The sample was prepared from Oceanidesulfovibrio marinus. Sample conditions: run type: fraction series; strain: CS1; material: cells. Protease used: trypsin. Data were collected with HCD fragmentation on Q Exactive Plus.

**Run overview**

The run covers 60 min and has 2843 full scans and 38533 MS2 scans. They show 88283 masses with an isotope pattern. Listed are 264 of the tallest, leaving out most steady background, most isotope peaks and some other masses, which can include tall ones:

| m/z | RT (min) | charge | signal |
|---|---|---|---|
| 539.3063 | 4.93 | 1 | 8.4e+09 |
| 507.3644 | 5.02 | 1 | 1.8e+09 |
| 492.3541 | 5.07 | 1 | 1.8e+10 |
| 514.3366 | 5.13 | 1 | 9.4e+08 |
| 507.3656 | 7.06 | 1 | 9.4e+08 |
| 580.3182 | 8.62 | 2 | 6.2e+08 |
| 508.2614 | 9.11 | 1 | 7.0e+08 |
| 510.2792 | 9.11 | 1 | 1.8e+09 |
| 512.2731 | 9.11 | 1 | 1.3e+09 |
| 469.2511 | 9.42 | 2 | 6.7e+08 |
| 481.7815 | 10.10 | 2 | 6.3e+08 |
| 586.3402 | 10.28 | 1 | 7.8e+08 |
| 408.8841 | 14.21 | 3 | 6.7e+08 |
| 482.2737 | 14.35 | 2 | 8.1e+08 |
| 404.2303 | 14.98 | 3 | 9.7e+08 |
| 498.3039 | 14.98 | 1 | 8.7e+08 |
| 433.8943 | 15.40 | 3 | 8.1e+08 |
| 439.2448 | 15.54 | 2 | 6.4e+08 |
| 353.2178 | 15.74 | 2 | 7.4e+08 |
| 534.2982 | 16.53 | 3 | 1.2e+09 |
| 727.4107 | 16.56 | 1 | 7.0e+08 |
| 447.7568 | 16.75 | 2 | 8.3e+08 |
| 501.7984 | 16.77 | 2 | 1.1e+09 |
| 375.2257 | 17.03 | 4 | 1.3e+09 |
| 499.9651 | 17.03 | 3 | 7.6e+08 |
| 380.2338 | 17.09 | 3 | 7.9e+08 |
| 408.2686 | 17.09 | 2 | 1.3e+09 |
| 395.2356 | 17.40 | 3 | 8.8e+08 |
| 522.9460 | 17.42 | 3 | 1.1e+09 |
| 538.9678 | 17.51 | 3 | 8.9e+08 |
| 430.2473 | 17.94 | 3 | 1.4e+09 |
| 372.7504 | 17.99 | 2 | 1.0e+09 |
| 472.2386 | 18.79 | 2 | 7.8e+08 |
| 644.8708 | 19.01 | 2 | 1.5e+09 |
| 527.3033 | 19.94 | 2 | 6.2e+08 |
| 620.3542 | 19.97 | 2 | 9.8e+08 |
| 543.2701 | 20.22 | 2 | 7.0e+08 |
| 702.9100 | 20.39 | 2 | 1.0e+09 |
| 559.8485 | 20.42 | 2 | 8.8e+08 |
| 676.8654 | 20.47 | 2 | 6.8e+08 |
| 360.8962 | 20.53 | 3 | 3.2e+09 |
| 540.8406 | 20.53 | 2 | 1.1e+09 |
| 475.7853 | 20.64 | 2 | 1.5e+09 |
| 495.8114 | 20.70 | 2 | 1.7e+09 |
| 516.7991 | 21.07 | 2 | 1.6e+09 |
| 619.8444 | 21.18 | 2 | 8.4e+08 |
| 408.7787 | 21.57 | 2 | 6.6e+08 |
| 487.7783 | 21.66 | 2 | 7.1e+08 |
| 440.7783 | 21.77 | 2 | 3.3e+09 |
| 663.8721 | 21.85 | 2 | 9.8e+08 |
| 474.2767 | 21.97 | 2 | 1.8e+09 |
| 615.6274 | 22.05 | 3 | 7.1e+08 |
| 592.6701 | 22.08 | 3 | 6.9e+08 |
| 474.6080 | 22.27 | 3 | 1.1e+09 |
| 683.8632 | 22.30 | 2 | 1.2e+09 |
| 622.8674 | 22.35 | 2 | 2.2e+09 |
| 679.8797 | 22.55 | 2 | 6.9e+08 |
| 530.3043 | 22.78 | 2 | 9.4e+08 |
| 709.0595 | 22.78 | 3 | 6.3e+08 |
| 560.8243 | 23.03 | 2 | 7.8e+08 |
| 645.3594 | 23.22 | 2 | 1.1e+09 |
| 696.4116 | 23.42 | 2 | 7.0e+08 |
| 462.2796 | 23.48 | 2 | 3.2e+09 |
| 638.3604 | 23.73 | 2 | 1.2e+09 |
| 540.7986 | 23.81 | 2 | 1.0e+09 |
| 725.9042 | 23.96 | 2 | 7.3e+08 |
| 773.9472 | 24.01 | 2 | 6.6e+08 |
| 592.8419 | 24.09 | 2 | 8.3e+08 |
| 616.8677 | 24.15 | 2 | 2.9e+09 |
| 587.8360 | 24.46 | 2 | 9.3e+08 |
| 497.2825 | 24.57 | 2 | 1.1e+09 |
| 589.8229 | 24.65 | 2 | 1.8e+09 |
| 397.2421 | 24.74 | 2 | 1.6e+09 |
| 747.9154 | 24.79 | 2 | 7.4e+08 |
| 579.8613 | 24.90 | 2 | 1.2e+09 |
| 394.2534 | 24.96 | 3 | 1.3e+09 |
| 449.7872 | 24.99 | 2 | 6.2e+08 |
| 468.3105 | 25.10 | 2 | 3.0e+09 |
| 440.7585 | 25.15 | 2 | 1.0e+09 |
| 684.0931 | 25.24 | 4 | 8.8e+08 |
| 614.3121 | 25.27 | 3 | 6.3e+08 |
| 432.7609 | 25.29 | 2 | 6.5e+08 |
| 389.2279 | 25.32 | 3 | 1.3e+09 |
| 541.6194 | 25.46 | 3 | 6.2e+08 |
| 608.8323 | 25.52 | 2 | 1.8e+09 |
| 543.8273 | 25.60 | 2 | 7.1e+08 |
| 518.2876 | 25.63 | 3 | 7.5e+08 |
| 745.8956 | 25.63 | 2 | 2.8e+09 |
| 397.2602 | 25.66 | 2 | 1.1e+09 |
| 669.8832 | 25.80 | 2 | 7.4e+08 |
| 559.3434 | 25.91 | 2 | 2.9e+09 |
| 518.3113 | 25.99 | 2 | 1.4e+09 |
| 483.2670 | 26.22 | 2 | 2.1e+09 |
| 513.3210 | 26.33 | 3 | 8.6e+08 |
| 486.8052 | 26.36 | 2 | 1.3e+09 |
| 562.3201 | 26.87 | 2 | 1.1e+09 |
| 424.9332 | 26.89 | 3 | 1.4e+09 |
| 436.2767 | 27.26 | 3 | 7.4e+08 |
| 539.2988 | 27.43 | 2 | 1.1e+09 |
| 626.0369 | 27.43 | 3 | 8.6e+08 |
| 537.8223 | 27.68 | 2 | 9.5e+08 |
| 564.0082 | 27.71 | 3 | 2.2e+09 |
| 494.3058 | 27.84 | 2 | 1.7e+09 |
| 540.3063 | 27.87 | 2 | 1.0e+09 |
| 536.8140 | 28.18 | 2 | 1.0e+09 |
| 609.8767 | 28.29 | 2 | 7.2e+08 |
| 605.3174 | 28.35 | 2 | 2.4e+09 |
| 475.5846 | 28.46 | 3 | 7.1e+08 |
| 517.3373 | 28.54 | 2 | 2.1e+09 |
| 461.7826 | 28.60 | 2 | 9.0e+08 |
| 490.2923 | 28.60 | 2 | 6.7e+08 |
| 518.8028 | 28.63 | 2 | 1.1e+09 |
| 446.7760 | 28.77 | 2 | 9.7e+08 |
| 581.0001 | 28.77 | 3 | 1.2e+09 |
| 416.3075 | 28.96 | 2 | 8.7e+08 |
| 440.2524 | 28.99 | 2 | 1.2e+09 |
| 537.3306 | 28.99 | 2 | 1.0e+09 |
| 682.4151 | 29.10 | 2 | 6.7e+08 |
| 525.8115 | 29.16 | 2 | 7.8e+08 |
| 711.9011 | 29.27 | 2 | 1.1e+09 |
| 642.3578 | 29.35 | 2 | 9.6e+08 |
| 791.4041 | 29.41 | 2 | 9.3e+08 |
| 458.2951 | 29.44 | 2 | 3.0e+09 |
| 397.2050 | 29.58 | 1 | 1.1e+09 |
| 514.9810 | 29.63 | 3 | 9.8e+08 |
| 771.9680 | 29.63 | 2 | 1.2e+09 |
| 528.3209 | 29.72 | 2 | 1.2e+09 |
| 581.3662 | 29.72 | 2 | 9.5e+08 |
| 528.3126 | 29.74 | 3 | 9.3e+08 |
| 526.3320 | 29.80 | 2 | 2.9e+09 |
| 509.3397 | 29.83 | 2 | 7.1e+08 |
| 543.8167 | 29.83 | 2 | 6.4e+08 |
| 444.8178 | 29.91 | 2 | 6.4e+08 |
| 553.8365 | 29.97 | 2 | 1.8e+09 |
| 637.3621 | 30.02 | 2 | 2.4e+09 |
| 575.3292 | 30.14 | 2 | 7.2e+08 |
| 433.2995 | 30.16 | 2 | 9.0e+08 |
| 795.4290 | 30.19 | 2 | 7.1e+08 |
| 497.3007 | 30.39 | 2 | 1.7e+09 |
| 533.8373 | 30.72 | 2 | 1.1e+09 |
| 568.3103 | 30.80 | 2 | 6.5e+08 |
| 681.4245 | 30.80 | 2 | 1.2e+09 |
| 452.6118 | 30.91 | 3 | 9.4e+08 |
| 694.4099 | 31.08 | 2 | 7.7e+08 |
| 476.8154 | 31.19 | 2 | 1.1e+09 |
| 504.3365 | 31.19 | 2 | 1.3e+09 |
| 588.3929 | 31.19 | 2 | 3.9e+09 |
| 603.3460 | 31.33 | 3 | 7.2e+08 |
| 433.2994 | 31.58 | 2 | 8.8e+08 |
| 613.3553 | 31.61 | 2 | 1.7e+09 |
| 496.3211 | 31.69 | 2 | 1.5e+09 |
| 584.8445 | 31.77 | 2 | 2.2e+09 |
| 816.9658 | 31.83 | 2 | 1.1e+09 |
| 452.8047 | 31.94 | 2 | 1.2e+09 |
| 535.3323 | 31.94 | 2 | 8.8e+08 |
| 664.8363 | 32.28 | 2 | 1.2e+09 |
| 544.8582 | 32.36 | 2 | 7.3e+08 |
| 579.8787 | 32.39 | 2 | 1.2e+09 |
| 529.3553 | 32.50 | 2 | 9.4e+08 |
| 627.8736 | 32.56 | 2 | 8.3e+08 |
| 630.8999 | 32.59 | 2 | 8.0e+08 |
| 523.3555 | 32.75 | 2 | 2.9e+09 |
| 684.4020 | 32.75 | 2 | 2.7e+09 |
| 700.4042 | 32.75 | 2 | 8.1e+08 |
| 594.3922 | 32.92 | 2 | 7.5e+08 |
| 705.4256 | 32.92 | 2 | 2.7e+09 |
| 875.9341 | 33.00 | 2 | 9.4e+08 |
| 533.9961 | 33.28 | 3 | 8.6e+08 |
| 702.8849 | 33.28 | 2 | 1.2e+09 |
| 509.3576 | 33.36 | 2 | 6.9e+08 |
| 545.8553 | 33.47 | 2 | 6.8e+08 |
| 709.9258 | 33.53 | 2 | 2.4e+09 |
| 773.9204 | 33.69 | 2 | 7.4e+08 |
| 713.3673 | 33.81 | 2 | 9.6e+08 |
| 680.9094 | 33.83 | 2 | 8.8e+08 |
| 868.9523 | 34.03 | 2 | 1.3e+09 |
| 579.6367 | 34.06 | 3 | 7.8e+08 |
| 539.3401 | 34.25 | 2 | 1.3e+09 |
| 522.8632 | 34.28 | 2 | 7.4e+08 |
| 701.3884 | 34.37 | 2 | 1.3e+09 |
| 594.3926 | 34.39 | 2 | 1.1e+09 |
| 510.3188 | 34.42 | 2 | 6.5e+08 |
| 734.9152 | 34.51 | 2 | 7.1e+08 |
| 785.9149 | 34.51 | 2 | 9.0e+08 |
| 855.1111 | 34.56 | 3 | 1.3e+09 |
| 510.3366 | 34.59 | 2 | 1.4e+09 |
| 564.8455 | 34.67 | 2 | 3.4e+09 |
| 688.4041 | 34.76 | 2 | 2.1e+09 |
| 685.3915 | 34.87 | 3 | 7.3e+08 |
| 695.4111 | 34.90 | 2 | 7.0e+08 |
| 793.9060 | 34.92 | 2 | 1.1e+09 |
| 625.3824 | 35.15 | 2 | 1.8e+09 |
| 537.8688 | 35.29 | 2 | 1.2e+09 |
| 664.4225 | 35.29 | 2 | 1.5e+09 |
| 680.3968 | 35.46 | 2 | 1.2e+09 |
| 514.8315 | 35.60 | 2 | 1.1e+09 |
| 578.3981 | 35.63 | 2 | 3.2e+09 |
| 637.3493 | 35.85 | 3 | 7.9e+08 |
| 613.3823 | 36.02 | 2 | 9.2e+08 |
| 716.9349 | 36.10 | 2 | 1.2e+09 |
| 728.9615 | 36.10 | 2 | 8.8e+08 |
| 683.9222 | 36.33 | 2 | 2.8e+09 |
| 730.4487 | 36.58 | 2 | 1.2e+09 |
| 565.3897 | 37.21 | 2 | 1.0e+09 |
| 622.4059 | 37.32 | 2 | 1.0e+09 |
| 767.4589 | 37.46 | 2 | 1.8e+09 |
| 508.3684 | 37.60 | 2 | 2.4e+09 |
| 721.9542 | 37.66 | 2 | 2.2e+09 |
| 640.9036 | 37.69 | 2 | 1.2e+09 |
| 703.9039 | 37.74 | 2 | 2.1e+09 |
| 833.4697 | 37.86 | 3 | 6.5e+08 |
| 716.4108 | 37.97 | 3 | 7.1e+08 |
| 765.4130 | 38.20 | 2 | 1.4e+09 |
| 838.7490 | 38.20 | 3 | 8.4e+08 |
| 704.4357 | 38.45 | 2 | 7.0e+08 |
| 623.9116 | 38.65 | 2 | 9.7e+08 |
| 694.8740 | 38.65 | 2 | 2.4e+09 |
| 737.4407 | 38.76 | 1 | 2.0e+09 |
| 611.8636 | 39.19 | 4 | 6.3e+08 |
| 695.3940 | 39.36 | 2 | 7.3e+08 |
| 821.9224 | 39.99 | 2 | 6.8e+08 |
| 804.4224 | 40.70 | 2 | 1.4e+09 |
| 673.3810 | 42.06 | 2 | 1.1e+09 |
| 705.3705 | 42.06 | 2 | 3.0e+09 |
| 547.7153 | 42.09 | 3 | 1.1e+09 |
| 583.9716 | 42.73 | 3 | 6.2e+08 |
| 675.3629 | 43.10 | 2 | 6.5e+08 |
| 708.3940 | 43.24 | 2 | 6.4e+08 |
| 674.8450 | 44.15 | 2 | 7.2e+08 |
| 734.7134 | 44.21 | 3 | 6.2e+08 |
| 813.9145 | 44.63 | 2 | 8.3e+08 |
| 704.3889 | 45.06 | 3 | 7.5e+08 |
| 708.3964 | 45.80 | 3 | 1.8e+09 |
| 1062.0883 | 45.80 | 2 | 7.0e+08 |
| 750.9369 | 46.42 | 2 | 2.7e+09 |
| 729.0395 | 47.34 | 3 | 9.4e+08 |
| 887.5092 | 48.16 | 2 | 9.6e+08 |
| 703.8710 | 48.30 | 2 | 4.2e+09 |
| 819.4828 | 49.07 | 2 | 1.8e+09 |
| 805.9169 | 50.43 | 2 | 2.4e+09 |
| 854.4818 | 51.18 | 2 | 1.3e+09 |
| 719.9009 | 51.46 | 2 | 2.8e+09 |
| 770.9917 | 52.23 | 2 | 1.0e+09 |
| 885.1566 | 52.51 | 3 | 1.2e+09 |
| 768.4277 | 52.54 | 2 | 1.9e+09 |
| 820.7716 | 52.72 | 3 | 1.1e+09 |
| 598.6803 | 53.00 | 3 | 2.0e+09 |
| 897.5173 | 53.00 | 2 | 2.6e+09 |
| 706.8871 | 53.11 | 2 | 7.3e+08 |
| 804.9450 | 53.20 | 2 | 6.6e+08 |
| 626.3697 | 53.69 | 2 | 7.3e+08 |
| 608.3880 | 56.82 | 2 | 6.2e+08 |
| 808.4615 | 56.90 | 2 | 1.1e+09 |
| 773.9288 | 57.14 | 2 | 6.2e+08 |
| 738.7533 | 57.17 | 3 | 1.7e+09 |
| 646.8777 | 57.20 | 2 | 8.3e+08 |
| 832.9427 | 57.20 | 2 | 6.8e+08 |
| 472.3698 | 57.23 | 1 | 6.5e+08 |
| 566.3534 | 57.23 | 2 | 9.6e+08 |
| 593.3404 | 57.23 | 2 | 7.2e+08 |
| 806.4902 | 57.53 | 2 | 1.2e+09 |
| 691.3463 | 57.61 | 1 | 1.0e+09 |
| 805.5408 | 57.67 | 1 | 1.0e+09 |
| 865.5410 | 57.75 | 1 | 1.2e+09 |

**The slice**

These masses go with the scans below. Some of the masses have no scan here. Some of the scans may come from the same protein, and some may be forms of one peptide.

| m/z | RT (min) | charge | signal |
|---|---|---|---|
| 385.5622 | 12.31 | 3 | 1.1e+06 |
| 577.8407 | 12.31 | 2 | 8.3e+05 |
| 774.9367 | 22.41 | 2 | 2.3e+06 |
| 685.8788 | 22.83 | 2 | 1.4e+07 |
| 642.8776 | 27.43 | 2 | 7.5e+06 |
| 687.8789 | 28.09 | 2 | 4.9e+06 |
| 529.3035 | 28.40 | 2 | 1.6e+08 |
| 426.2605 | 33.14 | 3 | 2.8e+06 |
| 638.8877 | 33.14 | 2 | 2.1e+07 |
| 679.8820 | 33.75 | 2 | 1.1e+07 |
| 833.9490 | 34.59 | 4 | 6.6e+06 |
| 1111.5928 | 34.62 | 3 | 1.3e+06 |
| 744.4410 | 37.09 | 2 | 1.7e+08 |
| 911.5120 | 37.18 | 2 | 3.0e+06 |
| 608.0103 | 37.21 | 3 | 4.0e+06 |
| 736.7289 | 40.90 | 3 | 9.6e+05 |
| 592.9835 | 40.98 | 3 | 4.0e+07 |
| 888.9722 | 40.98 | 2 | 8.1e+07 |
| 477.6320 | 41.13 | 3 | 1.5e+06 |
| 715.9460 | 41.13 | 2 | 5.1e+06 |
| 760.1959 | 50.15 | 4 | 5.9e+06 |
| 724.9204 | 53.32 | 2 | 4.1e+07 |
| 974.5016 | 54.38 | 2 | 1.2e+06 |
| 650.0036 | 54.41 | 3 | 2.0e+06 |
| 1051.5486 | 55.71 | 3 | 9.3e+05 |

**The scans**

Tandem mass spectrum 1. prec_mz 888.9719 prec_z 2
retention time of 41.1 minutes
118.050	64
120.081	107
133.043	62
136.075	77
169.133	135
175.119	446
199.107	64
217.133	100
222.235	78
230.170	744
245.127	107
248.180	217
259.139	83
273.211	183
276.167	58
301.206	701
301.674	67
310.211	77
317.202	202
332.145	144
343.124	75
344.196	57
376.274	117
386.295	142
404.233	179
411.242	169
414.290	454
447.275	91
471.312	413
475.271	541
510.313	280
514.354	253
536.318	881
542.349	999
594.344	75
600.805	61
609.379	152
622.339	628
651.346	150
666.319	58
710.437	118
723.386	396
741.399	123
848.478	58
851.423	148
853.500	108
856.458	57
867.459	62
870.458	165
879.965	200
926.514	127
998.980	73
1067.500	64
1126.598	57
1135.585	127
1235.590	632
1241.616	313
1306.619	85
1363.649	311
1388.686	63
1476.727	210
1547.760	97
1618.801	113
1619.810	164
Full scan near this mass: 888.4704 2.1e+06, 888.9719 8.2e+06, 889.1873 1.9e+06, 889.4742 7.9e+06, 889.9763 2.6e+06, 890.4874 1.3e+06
Shortlist:
* [+229.1629]-ALGAPASEAEDFITR	99%
Peaks accounted for: 120.081 = imm F; 175.119 = y1; 230.170 = cleaved tag; 259.139 = y2-NH3; 273.211 = a1; 276.167 = y2; 301.206 = b1; 386.295 = a2; 414.290 = b2; 471.312 = b3; 514.354 = a4; 536.318 = y4; 542.349 = b4; 651.346 = y5; 710.437 = b6; 851.423 = y7; 879.965 = precursor-H2O²⁺; 926.514 = b8; 1067.500 = y9; 1126.598 = b10; 1235.590 = y11; 1241.616 = b11; 1306.619 = y12; 1363.649 = y13; 1388.686 = b12; 1476.727 = y14

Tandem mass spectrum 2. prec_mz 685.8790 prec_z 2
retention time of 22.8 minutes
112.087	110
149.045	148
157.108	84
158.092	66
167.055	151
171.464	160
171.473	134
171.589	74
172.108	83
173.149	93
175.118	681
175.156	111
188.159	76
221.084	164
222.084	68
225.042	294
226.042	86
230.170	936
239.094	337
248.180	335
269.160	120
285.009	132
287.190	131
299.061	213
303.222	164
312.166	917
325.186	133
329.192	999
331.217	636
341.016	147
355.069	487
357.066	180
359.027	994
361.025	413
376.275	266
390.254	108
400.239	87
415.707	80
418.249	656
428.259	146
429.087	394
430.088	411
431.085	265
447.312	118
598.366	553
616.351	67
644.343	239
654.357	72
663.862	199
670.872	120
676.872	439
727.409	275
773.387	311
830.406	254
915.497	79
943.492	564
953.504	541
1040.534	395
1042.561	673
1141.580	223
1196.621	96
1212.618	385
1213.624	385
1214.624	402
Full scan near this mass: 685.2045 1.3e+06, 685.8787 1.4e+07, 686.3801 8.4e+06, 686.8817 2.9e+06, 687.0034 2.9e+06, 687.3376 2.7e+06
Shortlist:
* [+229.1629]-TSPEEGLVPGR	99%
Peaks accounted for: 112.087 = imm R-NH3; 157.108 = y1-H2O; 158.092 = y1-NH3; 175.118 = y1; 230.170 = cleaved tag; 303.222 = a1; 312.166 = y3-NH3; 329.192 = y3; 331.217 = b1; 390.254 = a2; 400.239 = b2-H2O; 418.249 = b2; 428.259 = y4; 598.366 = y6; 616.351 = a4; 644.343 = b4; 676.872 = precursor-H2O²⁺; 727.409 = y7; 773.387 = b5; 830.406 = b6; 915.497 = a7; 943.492 = b7; 953.504 = y9; 1040.534 = y10; 1042.561 = b8

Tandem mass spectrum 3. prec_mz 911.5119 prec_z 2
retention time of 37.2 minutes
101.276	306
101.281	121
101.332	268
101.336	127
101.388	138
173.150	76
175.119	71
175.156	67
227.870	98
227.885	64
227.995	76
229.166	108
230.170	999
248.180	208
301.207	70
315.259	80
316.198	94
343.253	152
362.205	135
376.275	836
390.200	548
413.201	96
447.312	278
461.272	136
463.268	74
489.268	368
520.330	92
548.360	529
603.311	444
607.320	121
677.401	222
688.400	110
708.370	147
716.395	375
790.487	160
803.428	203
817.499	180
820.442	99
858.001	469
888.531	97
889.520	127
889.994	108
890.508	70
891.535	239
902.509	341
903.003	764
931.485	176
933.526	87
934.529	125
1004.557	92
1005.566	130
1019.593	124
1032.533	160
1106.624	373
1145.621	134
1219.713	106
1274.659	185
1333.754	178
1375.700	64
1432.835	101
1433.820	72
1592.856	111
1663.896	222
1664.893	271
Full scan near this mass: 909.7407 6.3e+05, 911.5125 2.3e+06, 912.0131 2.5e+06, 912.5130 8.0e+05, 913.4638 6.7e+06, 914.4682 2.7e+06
Shortlist:
* [+229.1629]-C[+57.0215]VNLSQTLETAK[+229.1629]	99%
Peaks accounted for: 230.170 = cleaved tag; 362.205 = a1; 376.275 = y1; 390.200 = b1; 447.312 = y2; 461.272 = a2; 489.268 = b2; 548.360 = y3; 603.311 = b3; 677.401 = y4; 688.400 = a4; 716.395 = b4; 790.487 = y5; 803.428 = b5; 891.535 = y6; 902.509 = precursor-H2O²⁺; 903.003 = precursor-NH3²⁺; 931.485 = b6; 1019.593 = y7; 1032.533 = b7; 1106.624 = y8; 1145.621 = b8; 1219.713 = y9; 1274.659 = b9; 1333.754 = y10; 1375.700 = b10

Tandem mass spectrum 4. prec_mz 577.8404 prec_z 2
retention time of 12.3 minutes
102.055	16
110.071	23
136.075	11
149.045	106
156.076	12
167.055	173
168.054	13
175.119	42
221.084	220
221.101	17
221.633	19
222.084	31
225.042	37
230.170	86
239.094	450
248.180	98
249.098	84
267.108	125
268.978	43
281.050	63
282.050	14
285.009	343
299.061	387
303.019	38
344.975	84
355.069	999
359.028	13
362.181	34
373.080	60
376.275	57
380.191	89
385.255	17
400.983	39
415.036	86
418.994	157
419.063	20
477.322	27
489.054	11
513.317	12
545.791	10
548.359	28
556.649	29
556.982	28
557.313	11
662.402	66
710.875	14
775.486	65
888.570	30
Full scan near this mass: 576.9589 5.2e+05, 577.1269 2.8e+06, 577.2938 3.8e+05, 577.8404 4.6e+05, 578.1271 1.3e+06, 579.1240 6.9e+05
Shortlist:
* EHIINATK[+229.1629]	90%
Peaks accounted for: 102.055 = a1; 110.071 = imm H; 230.170 = cleaved tag; 249.098 = b2-H2O; 267.108 = b2; 362.181 = b3-H2O; 376.275 = y1; 380.191 = b3; 477.322 = y2; 513.317 = y7²⁺; 548.359 = y3; 662.402 = y4; 775.486 = y5; 888.570 = y6

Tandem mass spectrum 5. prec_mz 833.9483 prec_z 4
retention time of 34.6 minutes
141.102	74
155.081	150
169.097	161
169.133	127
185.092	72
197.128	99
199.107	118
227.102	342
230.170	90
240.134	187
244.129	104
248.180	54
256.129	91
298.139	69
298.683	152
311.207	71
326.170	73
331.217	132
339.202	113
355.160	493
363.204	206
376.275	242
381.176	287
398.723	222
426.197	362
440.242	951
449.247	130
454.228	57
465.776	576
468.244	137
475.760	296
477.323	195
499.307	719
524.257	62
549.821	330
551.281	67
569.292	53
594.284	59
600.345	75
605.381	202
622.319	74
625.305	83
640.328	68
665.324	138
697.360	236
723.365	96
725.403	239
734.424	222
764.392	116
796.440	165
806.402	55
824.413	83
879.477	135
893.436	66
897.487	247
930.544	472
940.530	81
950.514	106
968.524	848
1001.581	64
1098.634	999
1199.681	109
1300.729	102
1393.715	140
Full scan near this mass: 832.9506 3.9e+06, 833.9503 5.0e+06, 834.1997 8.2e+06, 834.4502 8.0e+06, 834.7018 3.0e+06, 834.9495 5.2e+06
Shortlist:
* [+229.1629]-TPAPEATAPEQAPAAVETATTPAPVEQTK[+229.1629]	99%
Peaks accounted for: 141.102 = PA-CO internal; 169.097 = PA internal; 169.133 = PV-CO internal; 197.128 = PV internal; 199.107 = TP internal; 227.102 = PE internal; 230.170 = cleaved tag; 240.134 = APA internal; 244.129 = ATA internal; 298.139 = APE internal; 326.170 = PVE internal; 331.217 = b1; 339.202 = PAAV internal; 355.160 = PEQ internal; 376.275 = y1; 426.197 = APEQ internal; 454.228 = PVEQ internal; 465.776 = y6²⁺; 468.244 = PAAVE internal; 477.323 = y2; 499.307 = b3; 549.821 = y8²⁺; 569.292 = PAAVET internal; 594.284 = PEQAPA internal; 600.345 = y9²⁺; 605.381 = y3; 622.319 = PAPVEQ internal; 725.403 = b5; 734.424 = y4; 796.440 = b6; 879.477 = b7-H2O; 897.487 = b7; 930.544 = y6; 940.530 = a8; 950.514 = b8-H2O; 968.524 = b8; 1001.581 = y7; 1098.634 = y8; 1199.681 = y9; 1300.729 = y10; 1393.715 = b12

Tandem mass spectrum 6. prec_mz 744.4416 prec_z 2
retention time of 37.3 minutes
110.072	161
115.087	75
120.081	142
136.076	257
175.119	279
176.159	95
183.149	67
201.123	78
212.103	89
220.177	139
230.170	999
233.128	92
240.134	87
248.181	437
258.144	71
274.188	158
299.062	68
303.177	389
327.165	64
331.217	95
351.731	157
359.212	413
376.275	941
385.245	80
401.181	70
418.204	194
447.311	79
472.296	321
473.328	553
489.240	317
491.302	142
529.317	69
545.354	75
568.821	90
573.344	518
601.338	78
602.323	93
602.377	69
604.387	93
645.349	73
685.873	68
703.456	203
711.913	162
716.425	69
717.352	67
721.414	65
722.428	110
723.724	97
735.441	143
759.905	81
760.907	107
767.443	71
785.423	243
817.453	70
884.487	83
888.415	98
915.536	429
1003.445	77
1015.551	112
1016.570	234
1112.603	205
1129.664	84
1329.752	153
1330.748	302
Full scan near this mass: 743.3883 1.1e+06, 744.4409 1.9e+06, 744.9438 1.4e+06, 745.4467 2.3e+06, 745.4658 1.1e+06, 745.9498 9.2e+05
Shortlist:
* [+229.1629]-ELTPDVIDK[+229.1629]	99%
Peaks accounted for: 230.170 = cleaved tag; 331.217 = a1; 359.212 = b1; 376.275 = y1; 472.296 = b2; 491.302 = y2; 545.354 = a3; 573.344 = b3; 604.387 = y3; 703.456 = y4; 785.423 = b5; 884.487 = b6; 915.536 = y6; 1112.603 = b8; 1129.664 = y8

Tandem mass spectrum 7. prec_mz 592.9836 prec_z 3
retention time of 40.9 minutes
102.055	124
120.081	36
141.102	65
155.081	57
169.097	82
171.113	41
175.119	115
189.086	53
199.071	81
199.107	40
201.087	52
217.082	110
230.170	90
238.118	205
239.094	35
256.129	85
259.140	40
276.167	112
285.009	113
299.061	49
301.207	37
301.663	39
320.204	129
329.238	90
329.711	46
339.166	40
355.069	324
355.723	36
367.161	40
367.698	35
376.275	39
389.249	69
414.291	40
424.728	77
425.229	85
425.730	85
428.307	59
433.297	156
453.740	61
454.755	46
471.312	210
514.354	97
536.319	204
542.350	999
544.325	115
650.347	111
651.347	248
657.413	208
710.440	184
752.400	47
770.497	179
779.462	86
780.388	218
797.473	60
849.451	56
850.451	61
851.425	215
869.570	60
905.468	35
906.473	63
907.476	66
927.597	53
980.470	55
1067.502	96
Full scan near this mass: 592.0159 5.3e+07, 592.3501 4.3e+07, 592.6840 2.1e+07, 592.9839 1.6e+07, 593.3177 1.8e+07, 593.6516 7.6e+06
The same neutral mass as scan 1, in a different charge state and at about the same time. Recurring here: that scan's b4, b6, y1, y2, y4, y5, y7 and y9.
Shortlist:
* [+229.1629]-ALGAPASEAEDFITR	99%
Peaks accounted for: 102.055 = imm E; 120.081 = imm F; 141.102 = AP-CO internal; 169.097 = AP internal; 171.113 = LG internal; 175.119 = y1; 189.086 = SE-CO internal; 199.071 = SE-H2O internal; 201.087 = EA internal; 217.082 = SE internal; 230.170 = cleaved tag; 238.118 = PAS-H2O internal; 256.129 = PAS internal; 259.140 = y2-NH3; 276.167 = y2; 301.207 = b1; 389.249 = y3; 414.291 = b2; 471.312 = b3; 514.354 = a4; 536.319 = y4; 542.350 = b4; 651.347 = y5; 710.440 = b6; 779.462 = b7-H2O; 780.388 = y6; 797.473 = b7; 851.425 = y7; 980.470 = y8; 1067.502 = y9
Another precursor seems to contribute: [+229.1629]-SNILLVGPTGC[+57.0215]GK[+229.1629], charge 3, m/z 592.02; its peaks: 376.275 = y1; 433.297 = y2; 544.325 = b3; 650.347 = y4; 657.413 = b4; 770.497 = b5; 869.570 = b6; 905.468 = y7

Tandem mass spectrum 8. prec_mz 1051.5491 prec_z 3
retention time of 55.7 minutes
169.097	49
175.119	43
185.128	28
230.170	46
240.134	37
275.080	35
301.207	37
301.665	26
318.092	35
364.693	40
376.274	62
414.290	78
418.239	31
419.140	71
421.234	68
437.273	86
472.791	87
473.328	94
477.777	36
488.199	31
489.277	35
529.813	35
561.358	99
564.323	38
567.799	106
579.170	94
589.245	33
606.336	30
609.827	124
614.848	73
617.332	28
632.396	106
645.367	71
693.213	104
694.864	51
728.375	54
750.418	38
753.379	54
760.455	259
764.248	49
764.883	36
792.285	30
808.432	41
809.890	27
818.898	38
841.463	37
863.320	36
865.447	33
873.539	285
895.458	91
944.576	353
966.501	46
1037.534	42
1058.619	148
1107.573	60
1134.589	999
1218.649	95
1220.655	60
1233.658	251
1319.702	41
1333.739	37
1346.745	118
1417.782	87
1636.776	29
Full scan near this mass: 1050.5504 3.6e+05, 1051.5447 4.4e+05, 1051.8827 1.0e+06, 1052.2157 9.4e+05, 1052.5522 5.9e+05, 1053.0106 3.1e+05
Shortlist:
* [+229.1629]-ALFAQLANC[+57.0215]TSDDVAIVPAASYGVATAAR	99%
Peaks accounted for: 169.097 = PA internal; 175.119 = y1; 185.128 = LA internal; 230.170 = cleaved tag; 240.134 = PAA internal; 275.080 = NC[+57.0215] internal; 301.207 = b1; 318.092 = SDD internal; 414.290 = b2; 418.239 = y4; 419.140 = TSDD internal; 489.277 = y5; 561.358 = b3; 567.799 = y12²⁺; 617.332 = y13²⁺; 632.396 = b4; 645.367 = y7; 750.418 = y16-NH3²⁺; 760.455 = b5; 808.432 = y8; 865.447 = y18-NH3²⁺; 873.539 = b6; 895.458 = y9; 944.576 = b7; 966.501 = y10; 1037.534 = y11; 1058.619 = b8; 1134.589 = y12; 1218.649 = b9; 1233.658 = y13; 1319.702 = b10; 1346.745 = y14; 1417.782 = y15; 1636.776 = b13

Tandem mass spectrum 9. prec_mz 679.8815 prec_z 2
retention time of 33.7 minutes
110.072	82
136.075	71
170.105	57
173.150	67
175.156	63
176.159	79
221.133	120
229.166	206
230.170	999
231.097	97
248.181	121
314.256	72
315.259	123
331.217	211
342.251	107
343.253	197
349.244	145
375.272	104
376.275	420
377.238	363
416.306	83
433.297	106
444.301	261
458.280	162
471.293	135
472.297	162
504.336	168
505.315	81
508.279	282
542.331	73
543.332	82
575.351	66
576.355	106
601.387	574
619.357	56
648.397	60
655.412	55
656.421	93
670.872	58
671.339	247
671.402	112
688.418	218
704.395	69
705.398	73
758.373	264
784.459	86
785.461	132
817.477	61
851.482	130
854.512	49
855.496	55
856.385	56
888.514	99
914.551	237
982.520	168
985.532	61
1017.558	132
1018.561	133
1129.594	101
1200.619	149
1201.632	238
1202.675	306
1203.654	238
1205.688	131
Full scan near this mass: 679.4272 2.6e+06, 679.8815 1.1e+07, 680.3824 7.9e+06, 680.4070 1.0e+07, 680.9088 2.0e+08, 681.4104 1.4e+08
Shortlist:
* [+229.1629]-FMYSPGAK[+229.1629]	99%
Peaks accounted for: 136.075 = imm Y; 230.170 = cleaved tag; 349.244 = a1; 376.275 = y1; 377.238 = b1; 504.336 = y3; 508.279 = b2; 601.387 = y4; 670.872 = precursor-H2O²⁺; 671.339 = b3; 688.418 = y5; 758.373 = b4; 851.482 = y6; 982.520 = y7

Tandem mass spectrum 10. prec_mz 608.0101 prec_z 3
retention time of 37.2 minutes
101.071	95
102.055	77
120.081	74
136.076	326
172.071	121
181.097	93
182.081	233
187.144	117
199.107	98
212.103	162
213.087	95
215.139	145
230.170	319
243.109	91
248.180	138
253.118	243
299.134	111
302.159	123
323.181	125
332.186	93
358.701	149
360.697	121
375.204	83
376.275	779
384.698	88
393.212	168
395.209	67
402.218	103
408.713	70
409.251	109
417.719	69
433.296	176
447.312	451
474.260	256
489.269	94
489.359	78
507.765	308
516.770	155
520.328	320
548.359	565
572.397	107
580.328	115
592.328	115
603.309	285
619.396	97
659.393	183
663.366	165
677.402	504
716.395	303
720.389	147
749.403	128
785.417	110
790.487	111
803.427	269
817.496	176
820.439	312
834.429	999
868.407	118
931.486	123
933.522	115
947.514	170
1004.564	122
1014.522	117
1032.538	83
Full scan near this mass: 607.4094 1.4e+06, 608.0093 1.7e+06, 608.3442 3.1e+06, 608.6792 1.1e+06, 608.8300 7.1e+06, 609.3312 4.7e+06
Same neutral mass as scan 3, in a different charge state and at about the same time. Recurring here: that scan's b5, b6, b7, y1, y2, y3, y4 and y5.
Shortlist:
* [+229.1629]-C[+57.0215]VNLSQTLETAK[+229.1629]	99%
Peaks accounted for: 101.071 = imm Q; 102.055 = imm E; 230.170 = cleaved tag; 376.275 = y1; 447.312 = y2; 489.269 = b2; 548.359 = y3; 603.309 = b3; 659.393 = y4-H2O; 677.402 = y4; 716.395 = b4; 785.417 = b5-H2O; 790.487 = y5; 803.427 = b5; 931.486 = b6; 1014.522 = b7-H2O; 1032.538 = b7

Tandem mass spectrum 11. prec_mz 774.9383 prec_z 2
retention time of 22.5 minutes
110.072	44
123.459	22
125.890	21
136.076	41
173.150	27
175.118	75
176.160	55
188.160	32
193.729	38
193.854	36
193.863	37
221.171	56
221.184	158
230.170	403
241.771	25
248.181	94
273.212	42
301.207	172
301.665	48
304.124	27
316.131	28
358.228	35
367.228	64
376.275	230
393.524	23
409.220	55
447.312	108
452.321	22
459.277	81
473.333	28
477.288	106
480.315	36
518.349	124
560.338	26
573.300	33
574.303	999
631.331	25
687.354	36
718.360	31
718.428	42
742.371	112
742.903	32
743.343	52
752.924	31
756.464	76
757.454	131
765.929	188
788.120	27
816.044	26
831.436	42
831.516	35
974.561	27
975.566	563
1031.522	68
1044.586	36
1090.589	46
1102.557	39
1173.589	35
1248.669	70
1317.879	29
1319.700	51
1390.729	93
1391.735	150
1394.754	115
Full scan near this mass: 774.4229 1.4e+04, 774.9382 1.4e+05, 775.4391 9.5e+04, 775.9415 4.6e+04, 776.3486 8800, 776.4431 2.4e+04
Shortlist:
* [+229.1629]-AGTN[+0.9840]GSLAEAAK[+229.1629]	99%
Peaks accounted for: 230.170 = cleaved tag; 273.212 = a1; 301.207 = b1; 358.228 = b2; 376.275 = y1; 447.312 = y2; 459.277 = b3; 518.349 = y3; 574.303 = b4; 631.331 = b5; 718.360 = b6; 718.428 = y5; 765.929 = precursor-H2O²⁺; 831.436 = b7; 831.516 = y6; 975.566 = y8; 1031.522 = b9; 1090.589 = y9; 1102.557 = b10; 1173.589 = b11; 1248.669 = y11

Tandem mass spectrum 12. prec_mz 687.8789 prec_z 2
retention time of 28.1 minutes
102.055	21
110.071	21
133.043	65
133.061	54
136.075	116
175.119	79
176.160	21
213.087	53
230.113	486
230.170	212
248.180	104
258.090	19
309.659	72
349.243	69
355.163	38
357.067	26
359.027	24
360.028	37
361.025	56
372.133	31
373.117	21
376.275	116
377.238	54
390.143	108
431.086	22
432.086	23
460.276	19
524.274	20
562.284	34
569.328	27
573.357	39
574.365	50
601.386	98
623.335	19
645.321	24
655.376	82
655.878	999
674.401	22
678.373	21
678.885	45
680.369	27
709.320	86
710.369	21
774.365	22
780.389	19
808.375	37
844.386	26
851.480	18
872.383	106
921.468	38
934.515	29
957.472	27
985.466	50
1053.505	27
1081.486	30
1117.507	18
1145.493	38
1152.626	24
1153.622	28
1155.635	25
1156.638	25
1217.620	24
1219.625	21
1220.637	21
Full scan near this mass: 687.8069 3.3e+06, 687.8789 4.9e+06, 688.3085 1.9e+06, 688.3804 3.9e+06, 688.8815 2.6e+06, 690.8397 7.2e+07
Against scan 9, the neutral mass is about 15.99 Da heavier. Recurring here: scan 9's b1, y1, y4 and y6. Shifted by that mass: that scan's b2 to 524.274, b4 to 774.365.
Shortlist:
* [+229.1629]-FM[+15.9949]YSPGAK[+229.1629]	90%
Peaks accounted for: 136.075 = imm Y; 230.170 = cleaved tag; 349.243 = a1; 376.275 = y1; 377.238 = b1; 460.276 = b2-CH4SO; 524.274 = b2; 601.386 = y4; 623.335 = b3-CH4SO; 655.878 = precursor-CH4SO²⁺; 710.369 = b4-CH4SO; 774.365 = b4; 851.480 = y6; 934.515 = y7-CH4SO

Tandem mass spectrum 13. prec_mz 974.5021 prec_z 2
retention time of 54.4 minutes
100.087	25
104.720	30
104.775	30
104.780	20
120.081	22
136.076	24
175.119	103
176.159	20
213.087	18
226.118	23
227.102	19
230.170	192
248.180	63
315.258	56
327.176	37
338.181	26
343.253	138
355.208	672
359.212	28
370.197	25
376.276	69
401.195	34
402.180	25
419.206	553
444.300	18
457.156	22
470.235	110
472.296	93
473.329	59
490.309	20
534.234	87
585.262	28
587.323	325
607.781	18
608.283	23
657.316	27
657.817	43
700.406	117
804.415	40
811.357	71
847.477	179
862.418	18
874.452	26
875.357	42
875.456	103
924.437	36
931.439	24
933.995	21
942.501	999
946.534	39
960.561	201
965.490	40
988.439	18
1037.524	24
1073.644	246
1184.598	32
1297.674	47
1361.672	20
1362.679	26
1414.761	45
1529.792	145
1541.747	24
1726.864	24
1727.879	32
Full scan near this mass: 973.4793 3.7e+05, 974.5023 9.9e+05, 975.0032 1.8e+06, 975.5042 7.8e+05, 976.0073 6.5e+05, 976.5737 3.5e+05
Shortlist:
* [+229.1629]-IEDIFILPEDDPM[+15.9949]R	99%
Peaks accounted for: 120.081 = imm F; 175.119 = y1; 213.087 = DP internal; 227.102 = PE internal; 230.170 = cleaved tag; 315.258 = a1; 343.253 = b1; 355.208 = y3-CH4SO; 401.195 = y3-H2O; 402.180 = y3-NH3; 419.206 = y3; 444.300 = a2; 457.156 = PEDD internal; 470.235 = y4-CH4SO; 472.296 = b2; 534.234 = y4; 585.262 = y5-CH4SO; 587.323 = b3; 700.406 = b4; 811.357 = y7-CH4SO; 847.477 = b5; 875.357 = y7; 924.437 = y8-CH4SO; 942.501 = precursor-CH4SO²⁺; 960.561 = b6; 965.490 = precursor-H2O²⁺; 988.439 = y8; 1037.524 = y9-CH4SO; 1073.644 = b7; 1184.598 = y10-CH4SO; 1297.674 = y11-CH4SO; 1361.672 = y11; 1362.679 = y11 iso1; 1414.761 = b10; 1529.792 = b11; 1541.747 = y13-CH4SO

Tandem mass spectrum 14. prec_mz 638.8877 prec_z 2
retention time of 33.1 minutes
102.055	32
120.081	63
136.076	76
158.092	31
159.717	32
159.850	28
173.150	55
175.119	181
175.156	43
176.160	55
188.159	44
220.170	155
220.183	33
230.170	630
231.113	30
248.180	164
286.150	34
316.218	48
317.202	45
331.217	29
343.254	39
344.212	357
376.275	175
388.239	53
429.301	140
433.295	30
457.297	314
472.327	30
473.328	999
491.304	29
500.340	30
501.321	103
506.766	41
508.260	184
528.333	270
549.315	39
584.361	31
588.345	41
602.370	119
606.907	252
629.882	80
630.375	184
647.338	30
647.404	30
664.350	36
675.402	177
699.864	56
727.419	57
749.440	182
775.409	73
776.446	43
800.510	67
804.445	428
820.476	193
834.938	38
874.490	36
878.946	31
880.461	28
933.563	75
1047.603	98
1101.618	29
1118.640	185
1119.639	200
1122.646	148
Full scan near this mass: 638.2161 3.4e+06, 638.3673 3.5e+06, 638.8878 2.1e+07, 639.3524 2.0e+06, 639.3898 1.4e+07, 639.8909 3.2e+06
Shortlist:
* [+229.1629]-NLAFEPK[+229.1629]	99%
Peaks accounted for: 102.055 = imm E; 120.081 = imm F; 230.170 = cleaved tag; 316.218 = a1; 344.212 = b1; 376.275 = y1; 429.301 = a2; 457.297 = b2; 473.328 = y2; 500.340 = a3; 528.333 = b3; 584.361 = y3-H2O; 602.370 = y3; 629.882 = precursor-H2O²⁺; 630.375 = precursor-NH3²⁺; 647.404 = a4; 675.402 = b4; 749.440 = y4; 776.446 = a5; 804.445 = b5; 820.476 = y5; 933.563 = y6

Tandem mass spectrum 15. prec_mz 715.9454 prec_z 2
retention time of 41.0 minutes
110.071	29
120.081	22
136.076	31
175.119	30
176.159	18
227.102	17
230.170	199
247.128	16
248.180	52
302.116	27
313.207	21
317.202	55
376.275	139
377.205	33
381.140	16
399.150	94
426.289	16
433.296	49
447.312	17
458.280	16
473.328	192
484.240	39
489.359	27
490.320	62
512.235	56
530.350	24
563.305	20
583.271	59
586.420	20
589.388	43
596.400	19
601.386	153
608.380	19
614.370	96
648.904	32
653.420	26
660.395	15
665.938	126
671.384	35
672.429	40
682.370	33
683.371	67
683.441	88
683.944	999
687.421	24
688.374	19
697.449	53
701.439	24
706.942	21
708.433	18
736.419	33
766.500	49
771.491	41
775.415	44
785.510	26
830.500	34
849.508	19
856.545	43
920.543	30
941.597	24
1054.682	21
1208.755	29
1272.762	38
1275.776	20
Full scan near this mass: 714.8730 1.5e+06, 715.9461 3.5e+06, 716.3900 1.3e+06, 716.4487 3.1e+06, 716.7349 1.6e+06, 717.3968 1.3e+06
Shortlist:
* [+229.1629]-M[+15.9949]LGLGLPAGK[+229.1629]	99%
Peaks accounted for: 230.170 = cleaved tag; 376.275 = y1; 377.205 = b1; 426.289 = b2-CH4SO; 433.296 = y2; 596.400 = b4-CH4SO; 601.386 = y4; 653.420 = b5-CH4SO; 660.395 = b4; 683.944 = precursor-CH4SO²⁺; 697.449 = y5-NH3; 706.942 = precursor-H2O²⁺; 766.500 = b6-CH4SO; 771.491 = y6; 830.500 = b6; 941.597 = y8; 1054.682 = y9

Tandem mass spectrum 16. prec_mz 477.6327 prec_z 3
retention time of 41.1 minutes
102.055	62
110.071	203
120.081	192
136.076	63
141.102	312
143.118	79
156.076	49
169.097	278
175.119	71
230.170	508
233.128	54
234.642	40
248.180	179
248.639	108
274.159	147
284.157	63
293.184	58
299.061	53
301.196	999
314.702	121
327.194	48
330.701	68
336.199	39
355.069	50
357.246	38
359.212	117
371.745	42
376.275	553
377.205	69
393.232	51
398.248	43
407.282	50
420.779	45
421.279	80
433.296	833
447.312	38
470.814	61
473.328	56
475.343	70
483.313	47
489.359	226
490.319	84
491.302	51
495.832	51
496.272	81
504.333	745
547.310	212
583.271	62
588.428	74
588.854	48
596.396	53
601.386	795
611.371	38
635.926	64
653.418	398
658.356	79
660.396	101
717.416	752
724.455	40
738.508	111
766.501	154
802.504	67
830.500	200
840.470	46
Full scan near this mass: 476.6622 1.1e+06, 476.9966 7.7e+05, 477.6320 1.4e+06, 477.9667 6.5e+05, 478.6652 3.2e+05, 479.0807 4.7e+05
Same neutral mass as scan 15, in a different charge state and at about the same time. Shared peaks include scan 15's b1, b4, b6, y1, y2 and y4.
Shortlist:
* [+229.1629]-M[+15.9949]LGLGLPAGK[+229.1629]	99%
Peaks accounted for: 141.102 = PA-CO internal; 169.097 = PA internal; 230.170 = cleaved tag; 301.196 = y4²⁺; 376.275 = y1; 377.205 = b1; 433.296 = y2; 483.313 = b3-CH4SO; 504.333 = y3; 547.310 = b3; 596.396 = b4-CH4SO; 601.386 = y4; 653.418 = b5-CH4SO; 660.396 = b4; 717.416 = b5; 766.501 = b6-CH4SO; 802.504 = a6; 830.500 = b6

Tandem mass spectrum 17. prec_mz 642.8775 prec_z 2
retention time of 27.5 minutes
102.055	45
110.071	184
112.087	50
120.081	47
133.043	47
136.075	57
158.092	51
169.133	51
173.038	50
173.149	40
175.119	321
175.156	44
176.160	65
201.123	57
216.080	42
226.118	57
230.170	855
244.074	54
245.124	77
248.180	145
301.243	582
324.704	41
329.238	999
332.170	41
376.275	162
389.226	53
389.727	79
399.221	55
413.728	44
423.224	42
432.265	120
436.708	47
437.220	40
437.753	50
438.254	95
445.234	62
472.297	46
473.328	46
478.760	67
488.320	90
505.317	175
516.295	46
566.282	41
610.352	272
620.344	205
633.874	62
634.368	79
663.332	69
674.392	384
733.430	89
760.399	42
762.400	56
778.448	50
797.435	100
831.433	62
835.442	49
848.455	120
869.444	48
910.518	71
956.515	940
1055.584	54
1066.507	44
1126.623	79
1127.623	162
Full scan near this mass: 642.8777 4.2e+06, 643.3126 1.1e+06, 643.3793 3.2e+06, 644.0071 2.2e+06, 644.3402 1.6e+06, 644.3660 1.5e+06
Shortlist:
* [+229.1629]-VPQNELLSR	98%
Peaks accounted for: 102.055 = imm E; 112.087 = imm R-NH3; 158.092 = y1-NH3; 175.119 = y1; 201.123 = LS internal; 226.118 = PQ internal; 230.170 = cleaved tag; 245.124 = y2-NH3; 301.243 = a1; 329.238 = b1; 478.760 = y8²⁺; 488.320 = y4; 633.874 = precursor-H2O²⁺; 634.368 = precursor-NH3²⁺; 797.435 = b5; 910.518 = b6; 956.515 = y8

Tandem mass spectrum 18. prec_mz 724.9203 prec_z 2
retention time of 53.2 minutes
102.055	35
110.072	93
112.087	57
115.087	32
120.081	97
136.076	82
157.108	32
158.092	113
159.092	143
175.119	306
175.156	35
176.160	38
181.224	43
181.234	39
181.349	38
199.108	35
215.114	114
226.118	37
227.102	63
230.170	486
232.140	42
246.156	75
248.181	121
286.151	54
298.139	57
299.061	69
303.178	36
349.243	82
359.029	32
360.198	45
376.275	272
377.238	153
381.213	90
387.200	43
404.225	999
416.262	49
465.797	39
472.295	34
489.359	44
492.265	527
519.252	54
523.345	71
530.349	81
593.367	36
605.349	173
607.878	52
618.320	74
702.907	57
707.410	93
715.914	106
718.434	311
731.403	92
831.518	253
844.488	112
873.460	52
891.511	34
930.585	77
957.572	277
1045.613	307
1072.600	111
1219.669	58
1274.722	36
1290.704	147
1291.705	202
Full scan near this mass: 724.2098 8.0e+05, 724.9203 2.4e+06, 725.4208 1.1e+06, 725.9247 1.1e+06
Shortlist:
* [+229.1629]-FDLLIVDTAGR	99%
Peaks accounted for: 112.087 = imm R-NH3; 120.081 = imm F; 157.108 = y1-H2O; 158.092 = y1-NH3; 175.119 = y1; 215.114 = y2-NH3; 230.170 = cleaved tag; 232.140 = y2; 286.151 = y3-NH3; 303.178 = y3; 349.243 = a1; 377.238 = b1; 387.200 = y4-NH3; 404.225 = y4; 492.265 = b2; 519.252 = y5; 605.349 = b3; 618.320 = y6; 715.914 = precursor-H2O²⁺; 718.434 = b4; 731.403 = y7; 831.518 = b5; 844.488 = y8; 930.585 = b6; 957.572 = y9; 1045.613 = b7; 1072.600 = y10; 1274.722 = b10

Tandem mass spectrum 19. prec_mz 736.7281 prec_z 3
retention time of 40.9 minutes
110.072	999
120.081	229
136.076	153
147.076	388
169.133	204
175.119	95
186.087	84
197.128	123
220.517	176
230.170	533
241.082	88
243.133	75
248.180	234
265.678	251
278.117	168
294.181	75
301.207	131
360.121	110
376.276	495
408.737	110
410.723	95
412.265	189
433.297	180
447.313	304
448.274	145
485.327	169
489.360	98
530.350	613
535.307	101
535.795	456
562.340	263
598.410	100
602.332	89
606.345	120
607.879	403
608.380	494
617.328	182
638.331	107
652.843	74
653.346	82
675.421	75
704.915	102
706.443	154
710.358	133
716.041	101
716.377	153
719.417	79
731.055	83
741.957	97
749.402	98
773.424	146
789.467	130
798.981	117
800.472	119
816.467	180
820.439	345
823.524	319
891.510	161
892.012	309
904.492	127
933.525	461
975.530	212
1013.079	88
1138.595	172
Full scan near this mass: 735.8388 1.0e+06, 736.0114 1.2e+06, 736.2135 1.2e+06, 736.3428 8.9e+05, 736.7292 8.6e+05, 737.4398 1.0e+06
Shortlist:
* [+229.1629]-TAEAFALHYADNLDAK[+229.1629]	98%
Peaks accounted for: 110.072 = imm H; 120.081 = imm F; 136.076 = imm Y; 230.170 = cleaved tag; 376.276 = y1; 447.313 = y2; 535.795 = b8²⁺; 562.340 = y3; 602.332 = b4; 617.328 = b9²⁺; 638.331 = y9²⁺; 652.843 = b10²⁺; 653.346 = b10²⁺ iso1; 675.421 = y4; 710.358 = b11²⁺; 731.055 = precursor-NH3³⁺; 749.402 = b5; 789.467 = y5; 820.439 = b6; 904.492 = y6; 933.525 = b7; 975.530 = y7; 1138.595 = y8

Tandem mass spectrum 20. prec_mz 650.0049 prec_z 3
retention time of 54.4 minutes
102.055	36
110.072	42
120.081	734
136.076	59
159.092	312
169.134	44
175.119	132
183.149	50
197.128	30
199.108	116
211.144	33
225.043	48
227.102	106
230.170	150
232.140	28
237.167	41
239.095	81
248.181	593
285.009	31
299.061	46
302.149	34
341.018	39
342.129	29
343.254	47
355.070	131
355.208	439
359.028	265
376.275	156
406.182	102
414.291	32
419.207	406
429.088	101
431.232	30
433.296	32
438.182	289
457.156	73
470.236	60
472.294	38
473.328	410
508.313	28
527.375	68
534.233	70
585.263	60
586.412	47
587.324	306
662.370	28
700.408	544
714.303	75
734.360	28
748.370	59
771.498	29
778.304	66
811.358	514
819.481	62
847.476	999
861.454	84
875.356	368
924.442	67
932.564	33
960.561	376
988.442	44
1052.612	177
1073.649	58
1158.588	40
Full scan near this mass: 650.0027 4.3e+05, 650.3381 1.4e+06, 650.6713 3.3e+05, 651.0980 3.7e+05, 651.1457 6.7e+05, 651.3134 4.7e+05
Same neutral mass as scan 13, at another charge and at about the same time. Shared peaks include that scan's b5, b6, b7, y1, y3, y4, y7 and y8.
Shortlist:
* [+229.1629]-IEDIFILPEDDPM[+15.9949]R	99%
Peaks accounted for: 102.055 = imm E; 120.081 = imm F; 175.119 = y1; 183.149 = LP-CO internal; 199.108 = PE-CO internal; 211.144 = LP internal; 227.102 = PE internal; 230.170 = cleaved tag; 342.129 = PED internal; 343.254 = b1; 355.208 = y3-CH4SO; 406.182 = y7-CH4SO²⁺; 419.207 = y3; 438.182 = y7²⁺; 457.156 = PEDD internal; 470.236 = y4-CH4SO; 472.294 = b2; 534.233 = y4; 585.263 = y5-CH4SO; 587.324 = b3; 700.408 = b4; 714.303 = y6-CH4SO; 778.304 = y6; 811.358 = y7-CH4SO; 819.481 = a5; 847.476 = b5; 875.356 = y7; 924.442 = y8-CH4SO; 932.564 = a6; 960.561 = b6; 988.442 = y8; 1073.649 = b7

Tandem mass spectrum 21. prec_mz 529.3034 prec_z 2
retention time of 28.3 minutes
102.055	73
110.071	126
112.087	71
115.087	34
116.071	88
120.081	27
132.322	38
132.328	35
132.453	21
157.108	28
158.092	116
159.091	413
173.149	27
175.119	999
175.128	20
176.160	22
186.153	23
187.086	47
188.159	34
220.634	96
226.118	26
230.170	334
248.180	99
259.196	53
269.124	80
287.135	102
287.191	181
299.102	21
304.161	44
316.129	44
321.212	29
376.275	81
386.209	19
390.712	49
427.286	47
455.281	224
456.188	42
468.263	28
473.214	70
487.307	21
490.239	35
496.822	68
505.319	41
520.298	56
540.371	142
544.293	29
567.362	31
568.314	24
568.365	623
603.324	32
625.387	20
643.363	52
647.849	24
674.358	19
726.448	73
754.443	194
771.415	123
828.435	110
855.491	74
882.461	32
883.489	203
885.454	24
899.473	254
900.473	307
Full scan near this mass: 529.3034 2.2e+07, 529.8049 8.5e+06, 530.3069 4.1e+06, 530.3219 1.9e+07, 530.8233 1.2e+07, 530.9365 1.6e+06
Shortlist:
* [+229.1629]-GPALWER	99%
Peaks accounted for: 102.055 = imm E; 112.087 = imm R-NH3; 157.108 = y1-H2O; 158.092 = y1-NH3; 159.091 = imm W; 175.119 = y1; 230.170 = cleaved tag; 259.196 = a1; 287.135 = y2-NH3; 287.191 = b1; 304.161 = y2; 316.129 = WE internal; 386.209 = y6²⁺; 427.286 = a3; 455.281 = b3; 468.263 = PALW internal; 473.214 = y3-NH3; 490.239 = y3; 520.298 = precursor-H2O²⁺; 540.371 = a4; 568.365 = b4; 603.324 = y4; 674.358 = y5; 726.448 = a5; 754.443 = b5; 771.415 = y6; 855.491 = a6; 883.489 = b6

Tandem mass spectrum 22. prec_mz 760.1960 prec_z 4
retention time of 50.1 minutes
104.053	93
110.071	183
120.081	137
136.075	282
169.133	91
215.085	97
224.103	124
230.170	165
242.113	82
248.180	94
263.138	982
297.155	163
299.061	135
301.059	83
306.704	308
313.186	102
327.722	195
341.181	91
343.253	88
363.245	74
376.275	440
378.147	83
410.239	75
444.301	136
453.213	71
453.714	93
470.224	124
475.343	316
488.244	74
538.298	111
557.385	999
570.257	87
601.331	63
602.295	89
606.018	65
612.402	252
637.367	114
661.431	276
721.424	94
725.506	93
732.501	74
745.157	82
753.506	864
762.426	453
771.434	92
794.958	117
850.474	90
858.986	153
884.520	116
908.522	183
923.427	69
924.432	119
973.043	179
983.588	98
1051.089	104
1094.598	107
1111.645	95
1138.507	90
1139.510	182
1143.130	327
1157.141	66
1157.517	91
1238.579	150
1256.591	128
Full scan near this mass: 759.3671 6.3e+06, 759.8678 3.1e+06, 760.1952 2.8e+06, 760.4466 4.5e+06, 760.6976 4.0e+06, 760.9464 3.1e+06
Shortlist:
* [+229.1629]-LTIPVPSGVEVQFK[+229.1629]DDEIHVK[+229.1629]	99%
Peaks accounted for: 110.071 = imm H; 120.081 = imm F; 224.103 = PSG-H2O internal; 230.170 = cleaved tag; 242.113 = PSG internal; 306.704 = y3²⁺; 341.181 = VPSG internal; 343.253 = b1; 363.245 = y4²⁺; 376.275 = y1; 444.301 = b2; 470.224 = PSGVE internal; 475.343 = y2; 557.385 = b3; 606.018 = y11³⁺; 612.402 = y3; 721.424 = y8²⁺; 753.506 = b5; 762.426 = y16³⁺; 794.958 = y9²⁺; 850.474 = y10-NH3²⁺; 858.986 = y10²⁺; 908.522 = y11²⁺; 973.043 = y12²⁺; 1051.089 = y14²⁺; 1094.598 = y15²⁺; 1143.130 = y16²⁺; 1157.141 = b17²⁺

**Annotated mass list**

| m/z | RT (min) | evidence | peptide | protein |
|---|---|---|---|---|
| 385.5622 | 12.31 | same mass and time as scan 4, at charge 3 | EHIINATK[+229.1629] | Xanthine dehydrogenase family protein subunit M (A0A6P1ZIL5) |
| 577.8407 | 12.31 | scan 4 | EHIINATK[+229.1629] | Xanthine dehydrogenase family protein subunit M (A0A6P1ZIL5) |
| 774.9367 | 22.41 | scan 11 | [+229.1629]-AGTN[+0.9840]GSLAEAAK[+229.1629] | AMIN domain-containing protein (A0ABX6NN86) |
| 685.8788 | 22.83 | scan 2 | [+229.1629]-TSPEEGLVPGR | RNA methyltransferase (A0ABX6NIY7) |
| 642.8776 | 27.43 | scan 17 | [+229.1629]-VPQNELLSR | AMIN domain-containing protein (A0ABX6NN86) |
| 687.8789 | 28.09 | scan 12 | [+229.1629]-FM[+15.9949]YSPGAK[+229.1629] | HD domain-containing protein (A0ABX6NDX7) |
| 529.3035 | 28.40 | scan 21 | [+229.1629]-GPALWER | ftsY |
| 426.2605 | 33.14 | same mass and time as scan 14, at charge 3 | [+229.1629]-NLAFEPK[+229.1629] | AlgX/AlgJ SGNH hydrolase-like domain-containing protein (A0ABX6NM70) |
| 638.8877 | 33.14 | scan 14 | [+229.1629]-NLAFEPK[+229.1629] | AlgX/AlgJ SGNH hydrolase-like domain-containing protein (A0ABX6NM70) |
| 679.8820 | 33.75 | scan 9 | [+229.1629]-FMYSPGAK[+229.1629] | HD domain-containing protein (A0ABX6NDX7) |
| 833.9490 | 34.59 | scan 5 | [+229.1629]-TPAPEATAPEQAPAAVETATTPAPVEQTK[+229.1629] | AMIN domain-containing protein (A0ABX6NN86) |
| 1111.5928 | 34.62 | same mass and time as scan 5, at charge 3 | [+229.1629]-TPAPEATAPEQAPAAVETATTPAPVEQTK[+229.1629] | AMIN domain-containing protein (A0ABX6NN86) |
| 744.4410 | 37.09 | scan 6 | [+229.1629]-ELTPDVIDK[+229.1629] | Xanthine dehydrogenase family protein subunit M (A0A6P1ZIL5) |
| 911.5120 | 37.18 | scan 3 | [+229.1629]-C[+57.0215]VNLSQTLETAK[+229.1629] | RNA methyltransferase (A0ABX6NIY7) |
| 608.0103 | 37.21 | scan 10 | [+229.1629]-C[+57.0215]VNLSQTLETAK[+229.1629] | RNA methyltransferase (A0ABX6NIY7) |
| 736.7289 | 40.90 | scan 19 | [+229.1629]-TAEAFALHYADNLDAK[+229.1629] | HD domain-containing protein (A0ABX6NDX7) |
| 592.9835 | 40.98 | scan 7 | [+229.1629]-ALGAPASEAEDFITR | ftsY |
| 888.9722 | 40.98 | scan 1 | [+229.1629]-ALGAPASEAEDFITR | ftsY |
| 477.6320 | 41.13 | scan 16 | [+229.1629]-M[+15.9949]LGLGLPAGK[+229.1629] | Aminotransferase class V-fold PLP-dependent enzyme (A0ABX6NCW0) |
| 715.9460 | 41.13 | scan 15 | [+229.1629]-M[+15.9949]LGLGLPAGK[+229.1629] | Aminotransferase class V-fold PLP-dependent enzyme (A0ABX6NCW0) |
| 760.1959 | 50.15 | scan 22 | [+229.1629]-LTIPVPSGVEVQFK[+229.1629]DDEIHVK[+229.1629] | rplF |
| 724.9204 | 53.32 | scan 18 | [+229.1629]-FDLLIVDTAGR | ftsY |
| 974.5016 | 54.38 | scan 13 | [+229.1629]-IEDIFILPEDDPM[+15.9949]R | Xanthine dehydrogenase family protein subunit M (A0A6P1ZIL5) |
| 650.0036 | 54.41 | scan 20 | [+229.1629]-IEDIFILPEDDPM[+15.9949]R | Xanthine dehydrogenase family protein subunit M (A0A6P1ZIL5) |
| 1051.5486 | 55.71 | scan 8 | [+229.1629]-ALFAQLANC[+57.0215]TSDDVAIVPAASYGVATAAR | Aminotransferase class V-fold PLP-dependent enzyme (A0ABX6NCW0) |

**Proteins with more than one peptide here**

- Scans 1, 7, 18 and 21: 3 peptides of Signal recognition particle receptor FtsY (ftsY, A0ABX6NIW8). These scans cover residues 124-130, 137-151 and 371-381 of its 489 residues.
- Scans 2, 3 and 10: 2 peptides of RNA methyltransferase (E8L03_14230, A0ABX6NIY7). These scans cover residues 9-19 and 164-175 of its 258 residues.
- Scans 4, 6, 13 and 20: 3 peptides of Xanthine dehydrogenase family protein subunit M (DQK91_14280, A0A6P1ZIL5). These scans cover residues 40-47, 187-200 and 283-291 of its 326 residues.
- Scans 5, 11 and 17: 3 peptides of AMIN domain-containing protein (E8L03_20565, A0ABX6NN86). These scans cover residues 123-151, 156-167 and 243-251 of its 292 residues.
- Scans 8, 15 and 16: 2 peptides of Aminotransferase class V-fold PLP-dependent enzyme (E8L03_05580, A0ABX6NCW0). These scans cover residues 61-89 and 324-333 of its 381 residues.
- Scans 9, 12 and 19: 2 peptides of HD domain-containing protein (E8L03_05645, A0ABX6NDX7). These scans cover residues 175-182 and 296-311 of its 383 residues.